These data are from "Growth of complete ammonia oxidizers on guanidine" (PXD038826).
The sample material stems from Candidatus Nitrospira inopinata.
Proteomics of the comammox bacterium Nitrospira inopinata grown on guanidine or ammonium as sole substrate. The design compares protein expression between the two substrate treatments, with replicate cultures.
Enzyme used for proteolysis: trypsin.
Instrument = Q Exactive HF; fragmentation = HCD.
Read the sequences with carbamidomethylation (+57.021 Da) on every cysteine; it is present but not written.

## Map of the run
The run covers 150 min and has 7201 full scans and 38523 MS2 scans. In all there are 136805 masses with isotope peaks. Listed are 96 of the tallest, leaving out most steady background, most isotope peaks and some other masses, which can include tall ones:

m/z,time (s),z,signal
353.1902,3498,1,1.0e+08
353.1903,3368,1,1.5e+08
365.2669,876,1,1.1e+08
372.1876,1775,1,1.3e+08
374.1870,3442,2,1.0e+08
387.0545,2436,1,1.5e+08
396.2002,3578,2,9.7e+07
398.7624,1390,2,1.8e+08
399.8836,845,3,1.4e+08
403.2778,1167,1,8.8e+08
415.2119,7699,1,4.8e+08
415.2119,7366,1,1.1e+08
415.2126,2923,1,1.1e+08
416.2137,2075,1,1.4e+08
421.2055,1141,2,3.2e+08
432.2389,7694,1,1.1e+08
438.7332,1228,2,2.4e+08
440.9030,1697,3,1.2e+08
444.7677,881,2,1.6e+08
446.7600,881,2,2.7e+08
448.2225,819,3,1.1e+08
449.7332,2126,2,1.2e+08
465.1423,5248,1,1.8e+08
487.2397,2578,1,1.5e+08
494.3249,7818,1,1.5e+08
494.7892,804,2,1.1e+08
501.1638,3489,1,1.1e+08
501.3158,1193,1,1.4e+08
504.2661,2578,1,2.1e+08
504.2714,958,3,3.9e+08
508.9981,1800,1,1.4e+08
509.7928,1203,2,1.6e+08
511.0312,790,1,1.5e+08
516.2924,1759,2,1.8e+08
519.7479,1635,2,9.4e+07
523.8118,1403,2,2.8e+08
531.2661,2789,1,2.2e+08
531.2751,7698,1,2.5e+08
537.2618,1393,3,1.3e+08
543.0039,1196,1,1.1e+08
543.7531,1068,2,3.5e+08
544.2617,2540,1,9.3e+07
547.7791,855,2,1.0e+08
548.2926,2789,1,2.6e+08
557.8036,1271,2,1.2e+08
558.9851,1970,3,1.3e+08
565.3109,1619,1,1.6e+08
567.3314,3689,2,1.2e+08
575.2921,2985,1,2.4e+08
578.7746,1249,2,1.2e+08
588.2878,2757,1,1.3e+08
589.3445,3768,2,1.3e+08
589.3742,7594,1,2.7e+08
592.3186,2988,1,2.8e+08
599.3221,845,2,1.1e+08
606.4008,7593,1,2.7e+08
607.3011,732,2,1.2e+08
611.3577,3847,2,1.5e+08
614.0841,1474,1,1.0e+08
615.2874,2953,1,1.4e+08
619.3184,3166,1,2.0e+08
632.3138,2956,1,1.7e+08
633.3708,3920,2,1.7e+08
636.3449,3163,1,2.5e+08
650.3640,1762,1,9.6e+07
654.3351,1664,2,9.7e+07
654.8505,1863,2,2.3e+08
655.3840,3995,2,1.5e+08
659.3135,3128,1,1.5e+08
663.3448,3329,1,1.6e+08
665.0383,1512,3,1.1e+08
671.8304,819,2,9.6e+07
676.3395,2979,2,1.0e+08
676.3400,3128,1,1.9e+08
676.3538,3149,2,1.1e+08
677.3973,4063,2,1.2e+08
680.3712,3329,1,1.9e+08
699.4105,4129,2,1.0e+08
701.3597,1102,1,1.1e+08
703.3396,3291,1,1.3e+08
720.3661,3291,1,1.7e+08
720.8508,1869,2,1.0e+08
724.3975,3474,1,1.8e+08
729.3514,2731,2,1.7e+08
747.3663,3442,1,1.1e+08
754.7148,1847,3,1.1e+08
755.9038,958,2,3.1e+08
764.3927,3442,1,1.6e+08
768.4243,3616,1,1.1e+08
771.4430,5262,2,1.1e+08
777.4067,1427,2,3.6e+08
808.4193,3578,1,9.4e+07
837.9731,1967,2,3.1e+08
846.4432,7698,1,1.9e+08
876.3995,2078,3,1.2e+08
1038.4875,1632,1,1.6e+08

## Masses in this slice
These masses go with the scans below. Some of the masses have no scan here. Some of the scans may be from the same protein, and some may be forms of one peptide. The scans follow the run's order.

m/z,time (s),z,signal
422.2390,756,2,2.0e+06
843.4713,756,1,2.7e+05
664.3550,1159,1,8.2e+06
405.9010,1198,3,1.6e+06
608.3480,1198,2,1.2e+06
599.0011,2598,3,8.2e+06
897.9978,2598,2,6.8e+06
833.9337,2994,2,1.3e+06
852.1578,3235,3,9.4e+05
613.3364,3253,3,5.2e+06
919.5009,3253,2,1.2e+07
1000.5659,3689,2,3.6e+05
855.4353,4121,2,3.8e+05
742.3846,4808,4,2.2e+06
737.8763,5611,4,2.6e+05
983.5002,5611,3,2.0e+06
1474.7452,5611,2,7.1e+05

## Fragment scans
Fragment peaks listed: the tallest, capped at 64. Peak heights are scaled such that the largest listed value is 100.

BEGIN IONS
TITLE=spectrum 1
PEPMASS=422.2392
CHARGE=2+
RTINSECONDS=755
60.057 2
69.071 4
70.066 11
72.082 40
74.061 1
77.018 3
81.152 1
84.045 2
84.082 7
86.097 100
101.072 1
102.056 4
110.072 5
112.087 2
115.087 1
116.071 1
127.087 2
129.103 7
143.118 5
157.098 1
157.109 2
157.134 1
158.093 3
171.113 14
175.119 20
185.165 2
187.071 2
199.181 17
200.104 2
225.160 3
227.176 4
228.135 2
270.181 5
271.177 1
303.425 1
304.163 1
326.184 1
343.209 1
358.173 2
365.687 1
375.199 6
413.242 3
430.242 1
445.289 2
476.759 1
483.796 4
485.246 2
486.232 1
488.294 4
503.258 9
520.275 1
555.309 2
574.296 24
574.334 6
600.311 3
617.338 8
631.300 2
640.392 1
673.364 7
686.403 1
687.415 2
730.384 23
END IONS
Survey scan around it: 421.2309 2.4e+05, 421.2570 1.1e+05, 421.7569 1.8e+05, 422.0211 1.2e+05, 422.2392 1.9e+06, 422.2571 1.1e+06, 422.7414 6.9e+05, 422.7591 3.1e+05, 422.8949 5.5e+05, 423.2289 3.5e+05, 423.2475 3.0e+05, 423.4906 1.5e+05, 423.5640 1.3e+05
Matches:
1. IGVAQAER, high
Source protein: Outer membrane protein OprM (oprM, A0A0S4KS28, Candidatus Nitrospira)
Peak annotations:
  86.097 imm(L/I)
  72.082 imm(V)
  574.296 y5
  730.384 y7
  175.119 y1
  171.113 b2
  503.258 y4
  673.364 y6
  129.103 internal-GV-28
  375.199 y3
  143.118 a2
  270.181 b3
  102.056 imm(E)
  158.093 y1-17
  84.045 imm(E-18)
  112.087 imm(R-17)
  200.104 internal-AQ
  485.246 y4-18
  228.135 internal-GVA
  157.109 y1-18
  358.173 y3-17
  157.098 internal-GV
  486.232 y4-17
  304.163 y2
  101.072 imm(Q)

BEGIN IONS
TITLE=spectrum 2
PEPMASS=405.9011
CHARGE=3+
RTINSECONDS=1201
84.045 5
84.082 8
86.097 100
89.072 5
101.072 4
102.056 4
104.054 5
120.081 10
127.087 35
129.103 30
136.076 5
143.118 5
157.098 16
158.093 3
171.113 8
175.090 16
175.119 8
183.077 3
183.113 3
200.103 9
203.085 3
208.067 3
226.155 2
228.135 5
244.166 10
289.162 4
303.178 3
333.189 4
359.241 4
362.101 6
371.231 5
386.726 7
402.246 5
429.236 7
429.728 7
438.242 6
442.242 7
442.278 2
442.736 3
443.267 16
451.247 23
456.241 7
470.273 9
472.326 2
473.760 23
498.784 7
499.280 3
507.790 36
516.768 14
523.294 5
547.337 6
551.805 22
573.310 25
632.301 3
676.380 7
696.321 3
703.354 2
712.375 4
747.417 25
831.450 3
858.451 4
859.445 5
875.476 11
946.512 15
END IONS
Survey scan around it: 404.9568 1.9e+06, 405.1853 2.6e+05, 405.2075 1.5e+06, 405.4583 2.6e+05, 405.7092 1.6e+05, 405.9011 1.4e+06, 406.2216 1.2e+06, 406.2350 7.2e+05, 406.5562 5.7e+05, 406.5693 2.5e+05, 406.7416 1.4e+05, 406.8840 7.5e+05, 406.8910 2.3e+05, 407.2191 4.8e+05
Against scan 1, this peptide measures about 372.22 Da heavier. The peaks in common include that scan's b2. Shifted by that mass: that scan's y1 to 547.337 (y4 here), y2 to 676.380 (y5 here), y3 to 747.417 (y6 here), y4 to 875.476 (y7 here), y5 to 946.512 (y8 here).
Matches:
1. IGVAQAERFPK, high
Source protein: Outer membrane protein OprM (oprM, A0A0S4KS28, Candidatus Nitrospira)
Peak annotations:
  86.097 imm(L/I)
  129.103 y1-18
  747.417 y6
  473.760 y8(2+)
  551.805 y10(2+)
  157.098 internal-GV
  946.512 y8
  875.476 y7
  244.166 y2
  120.081 imm(F)
  200.103 internal-AQ
  84.082 imm(K-17)
  171.113 b2
  429.728 y7-17(2+)
  676.380 y5
  429.236 y7-18(2+)
  547.337 y4
  438.242 y7(2+)
  143.118 a2
  84.045 imm(E-18)
  228.135 internal-GVA
  523.294 y9(2+)
  101.072 imm(Q)
  858.451 y7-17
  102.056 imm(E)
  226.155 y2-18

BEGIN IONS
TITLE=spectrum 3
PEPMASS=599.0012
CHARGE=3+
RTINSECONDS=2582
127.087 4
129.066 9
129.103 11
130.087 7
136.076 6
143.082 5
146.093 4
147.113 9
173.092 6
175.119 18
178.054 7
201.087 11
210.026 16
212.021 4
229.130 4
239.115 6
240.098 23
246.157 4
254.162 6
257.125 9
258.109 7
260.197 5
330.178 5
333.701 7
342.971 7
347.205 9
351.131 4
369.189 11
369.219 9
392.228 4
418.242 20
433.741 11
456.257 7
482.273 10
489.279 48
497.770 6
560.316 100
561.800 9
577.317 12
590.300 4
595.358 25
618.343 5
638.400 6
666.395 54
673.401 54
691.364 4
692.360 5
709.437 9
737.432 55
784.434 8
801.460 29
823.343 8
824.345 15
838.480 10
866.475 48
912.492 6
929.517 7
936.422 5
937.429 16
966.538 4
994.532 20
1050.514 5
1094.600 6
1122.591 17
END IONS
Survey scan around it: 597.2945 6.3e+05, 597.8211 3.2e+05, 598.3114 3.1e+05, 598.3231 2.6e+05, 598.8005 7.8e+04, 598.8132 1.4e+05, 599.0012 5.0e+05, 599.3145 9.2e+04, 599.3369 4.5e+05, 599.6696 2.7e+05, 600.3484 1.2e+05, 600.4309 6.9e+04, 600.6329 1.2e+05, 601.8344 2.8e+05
Matches:
1. RPDLLAAEQQLAAATAR, high
Source protein: Outer membrane protein OprM (oprM, A0A0S4KS28, Candidatus Nitrospira)
Peak annotations:
  560.316 y6
  737.432 b7
  673.401 y7
  666.395 b6
  489.279 y5
  866.475 b8
  801.460 y8
  595.358 b5
  240.098 internal-EQ-18
  418.242 y4
  994.532 b9
  175.119 y1
  1122.591 b10
  201.087 internal-AE
  369.189 b3
  433.741 b8(2+)
  482.273 b4
  838.480 a8
  347.205 y3
  561.800 b10(2+)
  709.437 a7
  257.125 internal-QQ
  369.219 b7(2+)
  784.434 y8-17
  929.517 y9
  333.701 b6(2+)
  258.109 internal-EQ
  456.257 y9-18(2+)
  254.162 b2
  638.400 a6
  173.092 internal-AT
  497.770 b9(2+)
  912.492 y9-17
  1094.600 a10
  143.082 internal-AA
  330.178 y3-17
  618.343 b11(2+)
  229.130 y2-17
  392.228 y8-18(2+)
  246.157 y2
  966.538 a9

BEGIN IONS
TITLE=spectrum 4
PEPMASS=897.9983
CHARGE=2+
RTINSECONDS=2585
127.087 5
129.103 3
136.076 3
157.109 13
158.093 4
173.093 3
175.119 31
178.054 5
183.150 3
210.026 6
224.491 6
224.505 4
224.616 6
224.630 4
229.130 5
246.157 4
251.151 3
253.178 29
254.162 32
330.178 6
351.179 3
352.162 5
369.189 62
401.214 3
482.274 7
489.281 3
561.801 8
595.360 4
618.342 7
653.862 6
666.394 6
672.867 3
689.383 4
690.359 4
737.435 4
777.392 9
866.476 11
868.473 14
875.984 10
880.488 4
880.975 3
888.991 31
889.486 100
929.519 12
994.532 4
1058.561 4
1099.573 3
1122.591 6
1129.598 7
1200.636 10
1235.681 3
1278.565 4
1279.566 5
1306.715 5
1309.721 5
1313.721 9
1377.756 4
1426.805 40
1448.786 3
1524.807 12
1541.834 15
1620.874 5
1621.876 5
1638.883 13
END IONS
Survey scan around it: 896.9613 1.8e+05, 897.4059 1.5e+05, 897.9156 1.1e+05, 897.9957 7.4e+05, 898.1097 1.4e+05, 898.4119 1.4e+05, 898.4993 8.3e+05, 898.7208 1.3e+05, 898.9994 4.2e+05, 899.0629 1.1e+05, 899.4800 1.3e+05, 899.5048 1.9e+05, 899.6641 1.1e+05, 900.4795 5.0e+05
Same neutral mass as scan 3, in a different charge state and at about the same time. Shared peaks include scan 3's b9, b10, b10(2+), b11(2+), y1, y2, y5 and y9.
Matches:
1. RPDLLAAEQQLAAATAR, high
Source protein: Outer membrane protein OprM (oprM, A0A0S4KS28, Candidatus Nitrospira)
Peak annotations:
  889.486 precursor-17(2+)
  369.189 b3
  1426.805 y14
  254.162 b2
  888.991 precursor-18(2+)
  175.119 y1
  1541.834 y15
  157.109 y1-18
  1638.883 y16
  1524.807 y15-17
  929.519 y9
  866.476 b8
  1200.636 y12
  1313.721 y13
  561.801 b10(2+)
  1129.598 y11
  618.342 b11(2+)
  482.274 b4
  330.178 y3-17
  653.862 b12(2+)
  1122.591 b10
  666.394 b6
  1621.876 b16 M+1
  1620.874 b16
  352.162 b3-17
  1306.715 b12
  229.130 y2-17
  595.360 b5
  1377.756 b13
  994.532 b9
  158.093 y1-17
  246.157 y2
  1058.561 y10
  737.435 b7
  689.383 b13(2+)
  1448.786 b14
  351.179 b3-18
  489.281 y5
  1235.681 b11
  173.093 internal-AT
  401.214 y4-17

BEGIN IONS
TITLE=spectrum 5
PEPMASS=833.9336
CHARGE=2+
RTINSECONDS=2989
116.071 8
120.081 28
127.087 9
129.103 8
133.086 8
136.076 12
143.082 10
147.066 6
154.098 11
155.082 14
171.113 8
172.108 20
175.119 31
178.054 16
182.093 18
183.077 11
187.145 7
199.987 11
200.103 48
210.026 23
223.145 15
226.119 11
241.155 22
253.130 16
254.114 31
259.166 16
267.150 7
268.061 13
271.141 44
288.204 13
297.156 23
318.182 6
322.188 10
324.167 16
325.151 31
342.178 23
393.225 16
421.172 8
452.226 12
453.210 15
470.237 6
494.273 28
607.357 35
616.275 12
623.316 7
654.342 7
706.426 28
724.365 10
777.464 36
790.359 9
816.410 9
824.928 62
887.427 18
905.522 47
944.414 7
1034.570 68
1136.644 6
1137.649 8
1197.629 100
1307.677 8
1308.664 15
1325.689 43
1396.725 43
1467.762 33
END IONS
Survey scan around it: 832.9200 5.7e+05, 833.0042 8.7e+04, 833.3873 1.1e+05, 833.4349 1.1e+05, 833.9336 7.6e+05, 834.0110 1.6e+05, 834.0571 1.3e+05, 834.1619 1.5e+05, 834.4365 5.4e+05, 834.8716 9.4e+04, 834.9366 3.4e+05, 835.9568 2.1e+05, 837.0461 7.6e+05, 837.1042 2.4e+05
Matches:
1. QAAAQYEQAVLTAFR, high
Source protein: Outer membrane protein OprM (oprM, A0A0S4KS28, Candidatus Nitrospira)
Peak annotations:
  1197.629 y10
  1034.570 y9
  824.928 precursor-18(2+)
  200.103 b2
  905.522 y8
  271.141 b3
  1325.689 y11
  1396.725 y12
  777.464 y7
  607.357 y5
  1467.762 y13
  325.151 b4-17
  175.119 y1
  254.114 b3-17
  494.273 y4
  706.426 y6
  120.081 imm(F)
  342.178 b4
  172.108 a2
  182.093 b2-18
  324.167 b4-18
  253.130 b3-18
  393.225 y3
  1308.664 y11-17
  453.210 b5-17
  452.226 b5-18
  136.076 imm(Y)
  616.275 b6-17
  183.077 b2-17
  322.188 y2
  143.082 internal-AA
  171.113 internal-AV
  1307.677 y11-18
  421.172 internal-QYE
  654.342 y11-18(2+)
  944.414 b9-17
  470.237 b5

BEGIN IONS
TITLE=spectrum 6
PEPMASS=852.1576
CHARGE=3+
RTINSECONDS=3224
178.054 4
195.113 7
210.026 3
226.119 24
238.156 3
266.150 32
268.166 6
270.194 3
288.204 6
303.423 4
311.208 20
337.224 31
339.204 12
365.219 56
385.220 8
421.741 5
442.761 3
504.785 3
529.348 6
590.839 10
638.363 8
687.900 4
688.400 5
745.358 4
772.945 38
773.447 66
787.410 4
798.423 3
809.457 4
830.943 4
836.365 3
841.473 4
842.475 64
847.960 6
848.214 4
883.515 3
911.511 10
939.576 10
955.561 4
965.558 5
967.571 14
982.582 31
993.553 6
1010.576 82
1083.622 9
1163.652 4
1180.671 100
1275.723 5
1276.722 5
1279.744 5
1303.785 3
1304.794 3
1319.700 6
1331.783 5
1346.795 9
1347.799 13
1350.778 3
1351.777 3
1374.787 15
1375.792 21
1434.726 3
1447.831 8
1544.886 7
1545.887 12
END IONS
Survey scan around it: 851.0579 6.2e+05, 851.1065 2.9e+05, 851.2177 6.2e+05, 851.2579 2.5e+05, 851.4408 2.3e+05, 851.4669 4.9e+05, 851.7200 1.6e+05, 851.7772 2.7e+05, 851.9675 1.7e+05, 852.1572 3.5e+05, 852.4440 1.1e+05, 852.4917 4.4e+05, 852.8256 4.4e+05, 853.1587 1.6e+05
Matches:
1. GK[+43.0058]GLRDQLVPPAVPAGLPSELLQR, medium
2. [+43.0058]-GKGLRDQLVPPAVPAGLPSELLQR, very low
The site of the modification is ambiguous.
Source protein: Outer membrane protein OprM (oprM, A0A0S4KS28, Candidatus Nitrospira), if the peptide is right
Peak annotations (first sequence):
  1180.671 y11
  1010.576 b9
  773.447 y15(2+) M+1
  842.475 y7
  365.219 internal-VPPA
  772.945 y15(2+)
  266.150 internal-PPA
  982.582 a9
  226.119 internal-PAG
  1375.792 b13 M+1
  1374.787 b13
  1347.799 a13 M+1
  339.204 internal-AVPA
  1545.887 y15 M+1
  590.839 y11(2+)
  911.511 b8
  1346.795 a13
  1083.622 y10
  385.220 internal-LRD
  638.363 b12(2+)
  1447.831 y14
  1544.886 y15
  195.113 internal-PP
  993.553 b9-17
  529.348 y4
  268.166 internal-PAV
  421.741 y7(2+)
  1276.722 b12 M+1
  1275.723 b12
  688.400 b13(2+) M+1
  1279.744 y12
  687.900 b13(2+)
  955.561 y8
  883.515 a8
  798.423 b7
  1351.777 y13 M+1
  1350.778 y13
  270.194 internal-LR

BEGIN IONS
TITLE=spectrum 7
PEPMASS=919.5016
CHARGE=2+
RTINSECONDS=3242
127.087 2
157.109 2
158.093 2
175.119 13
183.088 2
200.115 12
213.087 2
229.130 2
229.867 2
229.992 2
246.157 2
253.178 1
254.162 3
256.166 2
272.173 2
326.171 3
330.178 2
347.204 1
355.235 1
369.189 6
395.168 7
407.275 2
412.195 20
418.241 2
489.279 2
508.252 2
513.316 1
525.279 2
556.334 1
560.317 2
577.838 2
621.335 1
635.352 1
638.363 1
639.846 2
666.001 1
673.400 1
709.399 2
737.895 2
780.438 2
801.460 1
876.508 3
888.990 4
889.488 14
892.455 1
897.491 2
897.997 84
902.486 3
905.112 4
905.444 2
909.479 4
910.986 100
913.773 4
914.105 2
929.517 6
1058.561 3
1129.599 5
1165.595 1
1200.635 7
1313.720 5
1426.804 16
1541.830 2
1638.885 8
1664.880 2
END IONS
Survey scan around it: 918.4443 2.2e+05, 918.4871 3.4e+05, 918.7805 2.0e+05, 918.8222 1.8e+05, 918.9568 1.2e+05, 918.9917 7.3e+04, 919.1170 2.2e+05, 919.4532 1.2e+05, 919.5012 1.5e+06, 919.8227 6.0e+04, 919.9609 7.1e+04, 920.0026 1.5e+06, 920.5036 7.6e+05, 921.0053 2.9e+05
Against scan 4, the neutral mass is about 43.01 Da heavier. Recurring here: that scan's y9, y10, y11, y12, y13, y14, y15 and y16. Shifted by that mass: that scan's b3 to 412.195, b4 to 525.279, b5 to 638.363, b6 to 709.399, b7 to 780.438.
Matches:
1. [+43.0058]-RPDLLAAEQQLAAATAR, fairly high
Source protein: Outer membrane protein OprM (oprM, A0A0S4KS28, Candidatus Nitrospira)
Peak annotations:
  910.986 precursor-17(2+)
  412.195 b3
  1426.804 y14
  175.119 y1
  200.115 b1
  1638.885 y16
  1200.635 y12
  395.168 b3-17
  929.517 y9
  1129.599 y11
  1313.720 y13
  909.479 b8
  1058.561 y10
  326.171 internal-PDL
  158.093 y1-17
  525.279 b4
  256.166 internal-LAA
  560.317 y6
  639.846 b11(2+)
  508.252 b4-17
  157.109 y1-18
  330.178 y3-17
  489.279 y5
  709.399 b6
  213.087 internal-PD
  780.438 b7
  1541.830 y15
  229.130 y2-17
  418.241 y4
  246.157 y2
  638.363 b5
  1165.595 b10
  347.204 y3
  673.400 y7
  621.335 b5-17
  892.455 b8-17
  801.460 y8

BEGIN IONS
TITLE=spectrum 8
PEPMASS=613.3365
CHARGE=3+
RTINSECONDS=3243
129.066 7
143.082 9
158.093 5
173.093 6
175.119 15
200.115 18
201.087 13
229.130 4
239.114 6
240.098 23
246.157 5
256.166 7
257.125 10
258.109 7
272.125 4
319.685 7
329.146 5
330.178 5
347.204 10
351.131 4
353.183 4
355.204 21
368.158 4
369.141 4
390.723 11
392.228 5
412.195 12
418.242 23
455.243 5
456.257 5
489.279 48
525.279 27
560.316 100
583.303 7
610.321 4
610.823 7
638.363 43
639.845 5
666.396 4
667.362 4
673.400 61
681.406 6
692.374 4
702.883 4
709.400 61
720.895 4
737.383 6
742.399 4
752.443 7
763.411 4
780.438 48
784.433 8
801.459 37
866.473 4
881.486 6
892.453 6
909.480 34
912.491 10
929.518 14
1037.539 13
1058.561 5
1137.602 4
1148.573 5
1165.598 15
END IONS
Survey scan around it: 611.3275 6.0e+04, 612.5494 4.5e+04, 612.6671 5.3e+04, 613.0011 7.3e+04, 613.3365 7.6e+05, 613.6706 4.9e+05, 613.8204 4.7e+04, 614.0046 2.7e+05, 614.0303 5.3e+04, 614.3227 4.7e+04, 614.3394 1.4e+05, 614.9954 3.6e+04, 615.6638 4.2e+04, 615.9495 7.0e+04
Same neutral mass as scan 7, at another charge and at about the same time. Recurring here: scan 7's y3, y4, y5, y6, y7, y8, y9 and y10.
Matches:
1. [+43.0058]-RPDLLAAEQQLAAATAR, fairly high
Source protein: Outer membrane protein OprM (oprM, A0A0S4KS28, Candidatus Nitrospira)
Peak annotations:
  560.316 y6
  673.400 y7
  709.400 b6
  780.438 b7
  489.279 y5
  638.363 b5
  801.459 y8
  909.480 b8
  525.279 b4
  240.098 internal-EQ-18
  418.242 y4
  355.204 b6(2+)
  200.115 b1
  175.119 y1
  1165.598 b10
  929.518 y9
  201.087 internal-AE
  1037.539 b9
  412.195 b3
  390.723 b7(2+)
  347.204 y3
  257.125 internal-QQ
  912.491 y9-17
  143.082 internal-AA
  784.433 y8-17
  583.303 b10(2+)
  258.109 internal-EQ
  256.166 internal-LAA
  752.443 a7
  319.685 b5(2+)
  881.486 a8
  681.406 a6
  892.453 b8-17
  173.093 internal-AT
  456.257 y9-18(2+)
  246.157 y2
  1148.573 b10-17
  1058.561 y10
  329.146 internal-AEQ
  330.178 y3-17
  639.845 b11(2+)
  392.228 y8-18(2+)
  455.243 b8(2+)
  158.093 y1-17
  229.130 y2-17
  692.374 b6-17
  763.411 b7-17
  272.125 internal-AAE
  1137.602 a10

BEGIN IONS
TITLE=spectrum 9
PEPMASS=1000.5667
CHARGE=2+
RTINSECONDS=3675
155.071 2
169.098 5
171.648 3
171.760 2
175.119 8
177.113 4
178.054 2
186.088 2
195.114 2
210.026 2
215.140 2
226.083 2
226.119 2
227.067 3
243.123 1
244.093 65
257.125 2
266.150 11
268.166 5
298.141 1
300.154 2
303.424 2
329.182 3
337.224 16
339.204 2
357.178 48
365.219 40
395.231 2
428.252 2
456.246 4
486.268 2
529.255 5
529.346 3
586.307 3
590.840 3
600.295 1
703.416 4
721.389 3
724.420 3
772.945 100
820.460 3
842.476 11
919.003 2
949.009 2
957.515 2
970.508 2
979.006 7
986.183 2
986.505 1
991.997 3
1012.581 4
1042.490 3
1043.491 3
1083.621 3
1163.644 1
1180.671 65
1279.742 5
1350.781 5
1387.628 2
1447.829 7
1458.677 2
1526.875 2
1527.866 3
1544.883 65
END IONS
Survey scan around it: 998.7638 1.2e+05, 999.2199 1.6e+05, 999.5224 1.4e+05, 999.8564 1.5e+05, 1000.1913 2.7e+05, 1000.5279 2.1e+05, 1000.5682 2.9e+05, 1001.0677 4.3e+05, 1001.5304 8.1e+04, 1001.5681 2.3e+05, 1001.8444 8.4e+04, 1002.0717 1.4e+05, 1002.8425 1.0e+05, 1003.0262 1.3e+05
Matches:
1. DQLVPPAVPAGLPSELLQR, high
Source protein: Outer membrane protein OprM (oprM, A0A0S4KS28, Candidatus Nitrospira)
Peak annotations:
  772.945 y15(2+)
  1544.883 y15
  244.093 b2
  1180.671 y11
  357.178 b3
  365.219 internal-VPPA
  266.150 internal-PPA
  842.476 y7
  175.119 y1
  1447.829 y14
  1279.742 y12
  169.098 internal-PA
  1350.781 y13
  268.166 internal-PAV
  456.246 b4
  1012.581 y9
  1527.866 y15-17
  820.460 b8
  529.346 y4
  721.389 b7
  590.840 y11(2+)
  724.420 y14(2+)
  227.067 b2-17
  329.182 a3
  1083.621 y10
  195.114 internal-PP
  1526.875 y15-18
  428.252 a4
  226.119 internal-PAG
  226.083 b2-18
  339.204 internal-AVPA
  1163.644 y11-17

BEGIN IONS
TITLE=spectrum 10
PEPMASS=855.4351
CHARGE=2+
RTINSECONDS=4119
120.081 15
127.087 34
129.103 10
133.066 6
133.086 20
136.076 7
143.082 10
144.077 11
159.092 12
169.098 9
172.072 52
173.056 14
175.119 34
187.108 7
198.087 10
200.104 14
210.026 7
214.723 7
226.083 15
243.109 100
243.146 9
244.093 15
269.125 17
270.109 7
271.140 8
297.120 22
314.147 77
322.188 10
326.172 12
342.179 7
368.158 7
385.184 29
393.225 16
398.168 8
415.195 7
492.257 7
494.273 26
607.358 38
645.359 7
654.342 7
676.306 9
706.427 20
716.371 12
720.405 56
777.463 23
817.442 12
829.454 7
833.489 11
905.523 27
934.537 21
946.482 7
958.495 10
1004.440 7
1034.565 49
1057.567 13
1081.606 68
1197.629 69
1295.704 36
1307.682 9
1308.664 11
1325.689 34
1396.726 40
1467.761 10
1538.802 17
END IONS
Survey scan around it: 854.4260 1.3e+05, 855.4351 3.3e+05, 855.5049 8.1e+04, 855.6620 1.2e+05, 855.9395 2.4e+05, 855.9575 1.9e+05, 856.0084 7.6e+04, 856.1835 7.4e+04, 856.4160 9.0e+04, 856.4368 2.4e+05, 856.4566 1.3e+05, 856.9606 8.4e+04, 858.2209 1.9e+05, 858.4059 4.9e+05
Relative to scan 5, this peptide measures about 43.00 Da heavier. The peaks in common include scan 5's y6, y7, y8, y9, y10, y11, y12 and y13. Shifted by that mass: scan 5's b2 to 243.109, b3 to 314.147, b4 to 385.184.
Matches:
1. [+43.0058]-QAAAQYEQAVLTAFR, fairly high
Source protein: Outer membrane protein OprM (oprM, A0A0S4KS28, Candidatus Nitrospira)
Peak annotations:
  243.109 b2
  314.147 b3
  1197.629 y10
  172.072 b1
  1034.565 y9
  1396.726 y12
  607.358 y5
  1325.689 y11
  175.119 y1
  385.184 b4
  905.523 y8
  494.273 y4
  777.463 y7
  297.120 b3-17
  706.427 y6
  1538.802 y14
  393.225 y3
  226.083 b2-17
  120.081 imm(F)
  200.104 internal-AQ
  1308.664 y11-17
  144.077 a1
  143.082 internal-AA
  322.188 y2
  1467.761 y13
  676.306 b6
  1307.682 y11-18
  271.140 internal-AAQ
  368.158 b4-17
  342.179 internal-AAAQ
  136.076 imm(Y)
  1004.440 b9
  654.342 y11-18(2+)

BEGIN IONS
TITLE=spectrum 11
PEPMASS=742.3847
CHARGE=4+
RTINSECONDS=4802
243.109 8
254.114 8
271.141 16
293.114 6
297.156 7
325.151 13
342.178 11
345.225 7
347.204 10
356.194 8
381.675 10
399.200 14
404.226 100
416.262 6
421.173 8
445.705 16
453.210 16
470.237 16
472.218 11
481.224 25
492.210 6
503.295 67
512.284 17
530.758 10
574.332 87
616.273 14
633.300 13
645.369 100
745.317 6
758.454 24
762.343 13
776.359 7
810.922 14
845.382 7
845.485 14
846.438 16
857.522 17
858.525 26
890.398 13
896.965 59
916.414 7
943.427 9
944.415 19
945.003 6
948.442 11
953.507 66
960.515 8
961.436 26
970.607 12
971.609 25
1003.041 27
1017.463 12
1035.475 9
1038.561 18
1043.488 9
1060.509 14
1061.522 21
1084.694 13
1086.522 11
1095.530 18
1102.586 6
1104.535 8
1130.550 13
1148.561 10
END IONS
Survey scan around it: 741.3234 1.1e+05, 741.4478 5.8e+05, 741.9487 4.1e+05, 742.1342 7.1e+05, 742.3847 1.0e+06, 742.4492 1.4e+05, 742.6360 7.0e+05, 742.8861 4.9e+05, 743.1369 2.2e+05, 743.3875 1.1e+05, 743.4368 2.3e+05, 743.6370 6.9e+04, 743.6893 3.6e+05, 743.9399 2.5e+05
Matches:
1. QAAAQYEQAVLTAFREVEDSLAAVGTAR picked at isotope +1, high
Source protein: Outer membrane protein OprM (oprM, A0A0S4KS28, Candidatus Nitrospira)
Peak annotations:
  404.226 y4
  645.369 y7
  574.332 y6
  503.295 y5
  953.507 y18(2+)
  896.965 y17(2+)
  1003.041 y19(2+)
  961.436 b9
  758.454 y8
  1061.522 b10 M+1
  944.415 b9-17
  1095.530 b20-18(2+)
  1038.561 y20(2+)
  470.237 b5
  271.141 b3
  846.438 y16(2+)
  453.210 b5-17
  1060.509 b10
  845.485 y9
  810.922 y15(2+)
  616.273 b6-17
  325.151 b4-17
  762.343 b7
  890.398 b8
  633.300 b6
  342.178 b4
  347.204 y3
  943.427 b9-18
  1043.488 b10-17
  421.173 internal-QYE
  1104.535 b20(2+)
  960.515 y10
  254.114 b3-17
  945.003 y18-17(2+)
  745.317 b7-17
  1102.586 y21(2+)
  492.210 internal-AQYE
  293.114 internal-YE

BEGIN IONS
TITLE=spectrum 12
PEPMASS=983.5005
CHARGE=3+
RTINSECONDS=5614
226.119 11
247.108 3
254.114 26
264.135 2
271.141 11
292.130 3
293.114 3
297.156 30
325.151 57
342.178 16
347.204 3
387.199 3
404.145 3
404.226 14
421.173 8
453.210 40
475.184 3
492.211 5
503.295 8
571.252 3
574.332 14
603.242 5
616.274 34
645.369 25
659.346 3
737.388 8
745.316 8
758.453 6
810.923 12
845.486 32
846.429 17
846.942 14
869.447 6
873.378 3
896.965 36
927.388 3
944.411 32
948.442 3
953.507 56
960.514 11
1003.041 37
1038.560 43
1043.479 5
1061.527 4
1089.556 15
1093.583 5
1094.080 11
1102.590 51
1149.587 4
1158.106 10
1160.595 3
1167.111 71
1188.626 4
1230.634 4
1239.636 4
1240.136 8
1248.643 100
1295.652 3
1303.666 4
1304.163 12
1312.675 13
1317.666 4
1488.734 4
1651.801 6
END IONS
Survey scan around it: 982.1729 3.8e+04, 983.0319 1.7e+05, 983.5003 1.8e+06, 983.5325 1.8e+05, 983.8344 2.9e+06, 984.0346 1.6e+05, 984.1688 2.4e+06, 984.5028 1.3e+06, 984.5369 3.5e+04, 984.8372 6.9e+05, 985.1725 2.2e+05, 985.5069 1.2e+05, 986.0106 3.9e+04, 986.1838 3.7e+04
Matches:
1. [-17.0265]-QAAAQYEQAVLTAFREVEDSLAAVGTAR, high
Source protein: Outer membrane protein OprM (oprM, A0A0S4KS28, Candidatus Nitrospira)
Peak annotations:
  1248.643 y23(2+)
  1167.111 y22(2+)
  325.151 b4
  953.507 y18(2+)
  1102.590 y21(2+)
  1038.560 y20(2+)
  453.210 b5
  1003.041 y19(2+)
  896.965 y17(2+)
  616.274 b6
  845.486 y9
  944.411 b9
  297.156 a4
  254.114 b3
  645.369 y7
  342.178 internal-AAAQ
  1089.556 y11
  574.332 y6
  404.226 y4
  1312.675 y24(2+)
  1304.163 y24-17(2+)
  810.923 y15(2+)
  960.514 y10
  271.141 internal-AAQ
  1094.080 y21-17(2+)
  226.119 a3
  1158.106 y22-18(2+)
  745.316 b7
  737.388 y14(2+)
  1240.136 y23-17(2+)
  421.173 internal-QYE
  503.295 y5
  758.453 y8
  1043.479 b10
  492.211 internal-AQYE
  1093.583 y21-18(2+)
  1239.636 y23-18(2+)
  1317.666 y13
  1303.666 y24-18(2+)
  1188.626 y12
  347.204 y3
  873.378 b8
  927.388 b9-17
  293.114 internal-YE
  292.130 internal-QY
  387.199 y4-17
  264.135 internal-QY-28

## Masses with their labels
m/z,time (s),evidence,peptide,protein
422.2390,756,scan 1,IGVAQAER,oprM
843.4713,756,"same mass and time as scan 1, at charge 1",IGVAQAER,oprM
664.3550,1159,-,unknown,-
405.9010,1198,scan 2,IGVAQAERFPK,oprM
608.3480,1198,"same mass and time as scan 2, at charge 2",IGVAQAERFPK,oprM
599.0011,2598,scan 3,RPDLLAAEQQLAAATAR,oprM
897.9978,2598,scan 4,RPDLLAAEQQLAAATAR,oprM
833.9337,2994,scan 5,QAAAQYEQAVLTAFR,oprM
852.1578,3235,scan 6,GK[+43.0058]GLRDQLVPPAVPAGLPSELLQR (uncertain),"oprM, if the peptide is right"
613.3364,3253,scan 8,[+43.0058]-RPDLLAAEQQLAAATAR,oprM
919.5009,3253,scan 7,[+43.0058]-RPDLLAAEQQLAAATAR,oprM
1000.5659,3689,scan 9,DQLVPPAVPAGLPSELLQR,oprM
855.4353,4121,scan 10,[+43.0058]-QAAAQYEQAVLTAFR,oprM
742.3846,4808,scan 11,QAAAQYEQAVLTAFREVEDSLAAVGTAR picked at isotope +1,oprM
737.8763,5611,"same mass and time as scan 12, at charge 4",[-17.0265]-QAAAQYEQAVLTAFREVEDSLAAVGTAR,oprM
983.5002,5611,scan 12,[-17.0265]-QAAAQYEQAVLTAFREVEDSLAAVGTAR,oprM
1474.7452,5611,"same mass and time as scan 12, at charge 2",[-17.0265]-QAAAQYEQAVLTAFREVEDSLAAVGTAR,oprM

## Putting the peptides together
- Scans 1, 2, 3, 4, 5, 7, 8, 9, 10, 11 and 12: 6 peptides of Outer membrane protein OprM (oprM, A0A0S4KS28, Candidatus Nitrospira). These scans cover residues 260-306 and 360-387 of its 472 residues. Scan 6 may belong here too.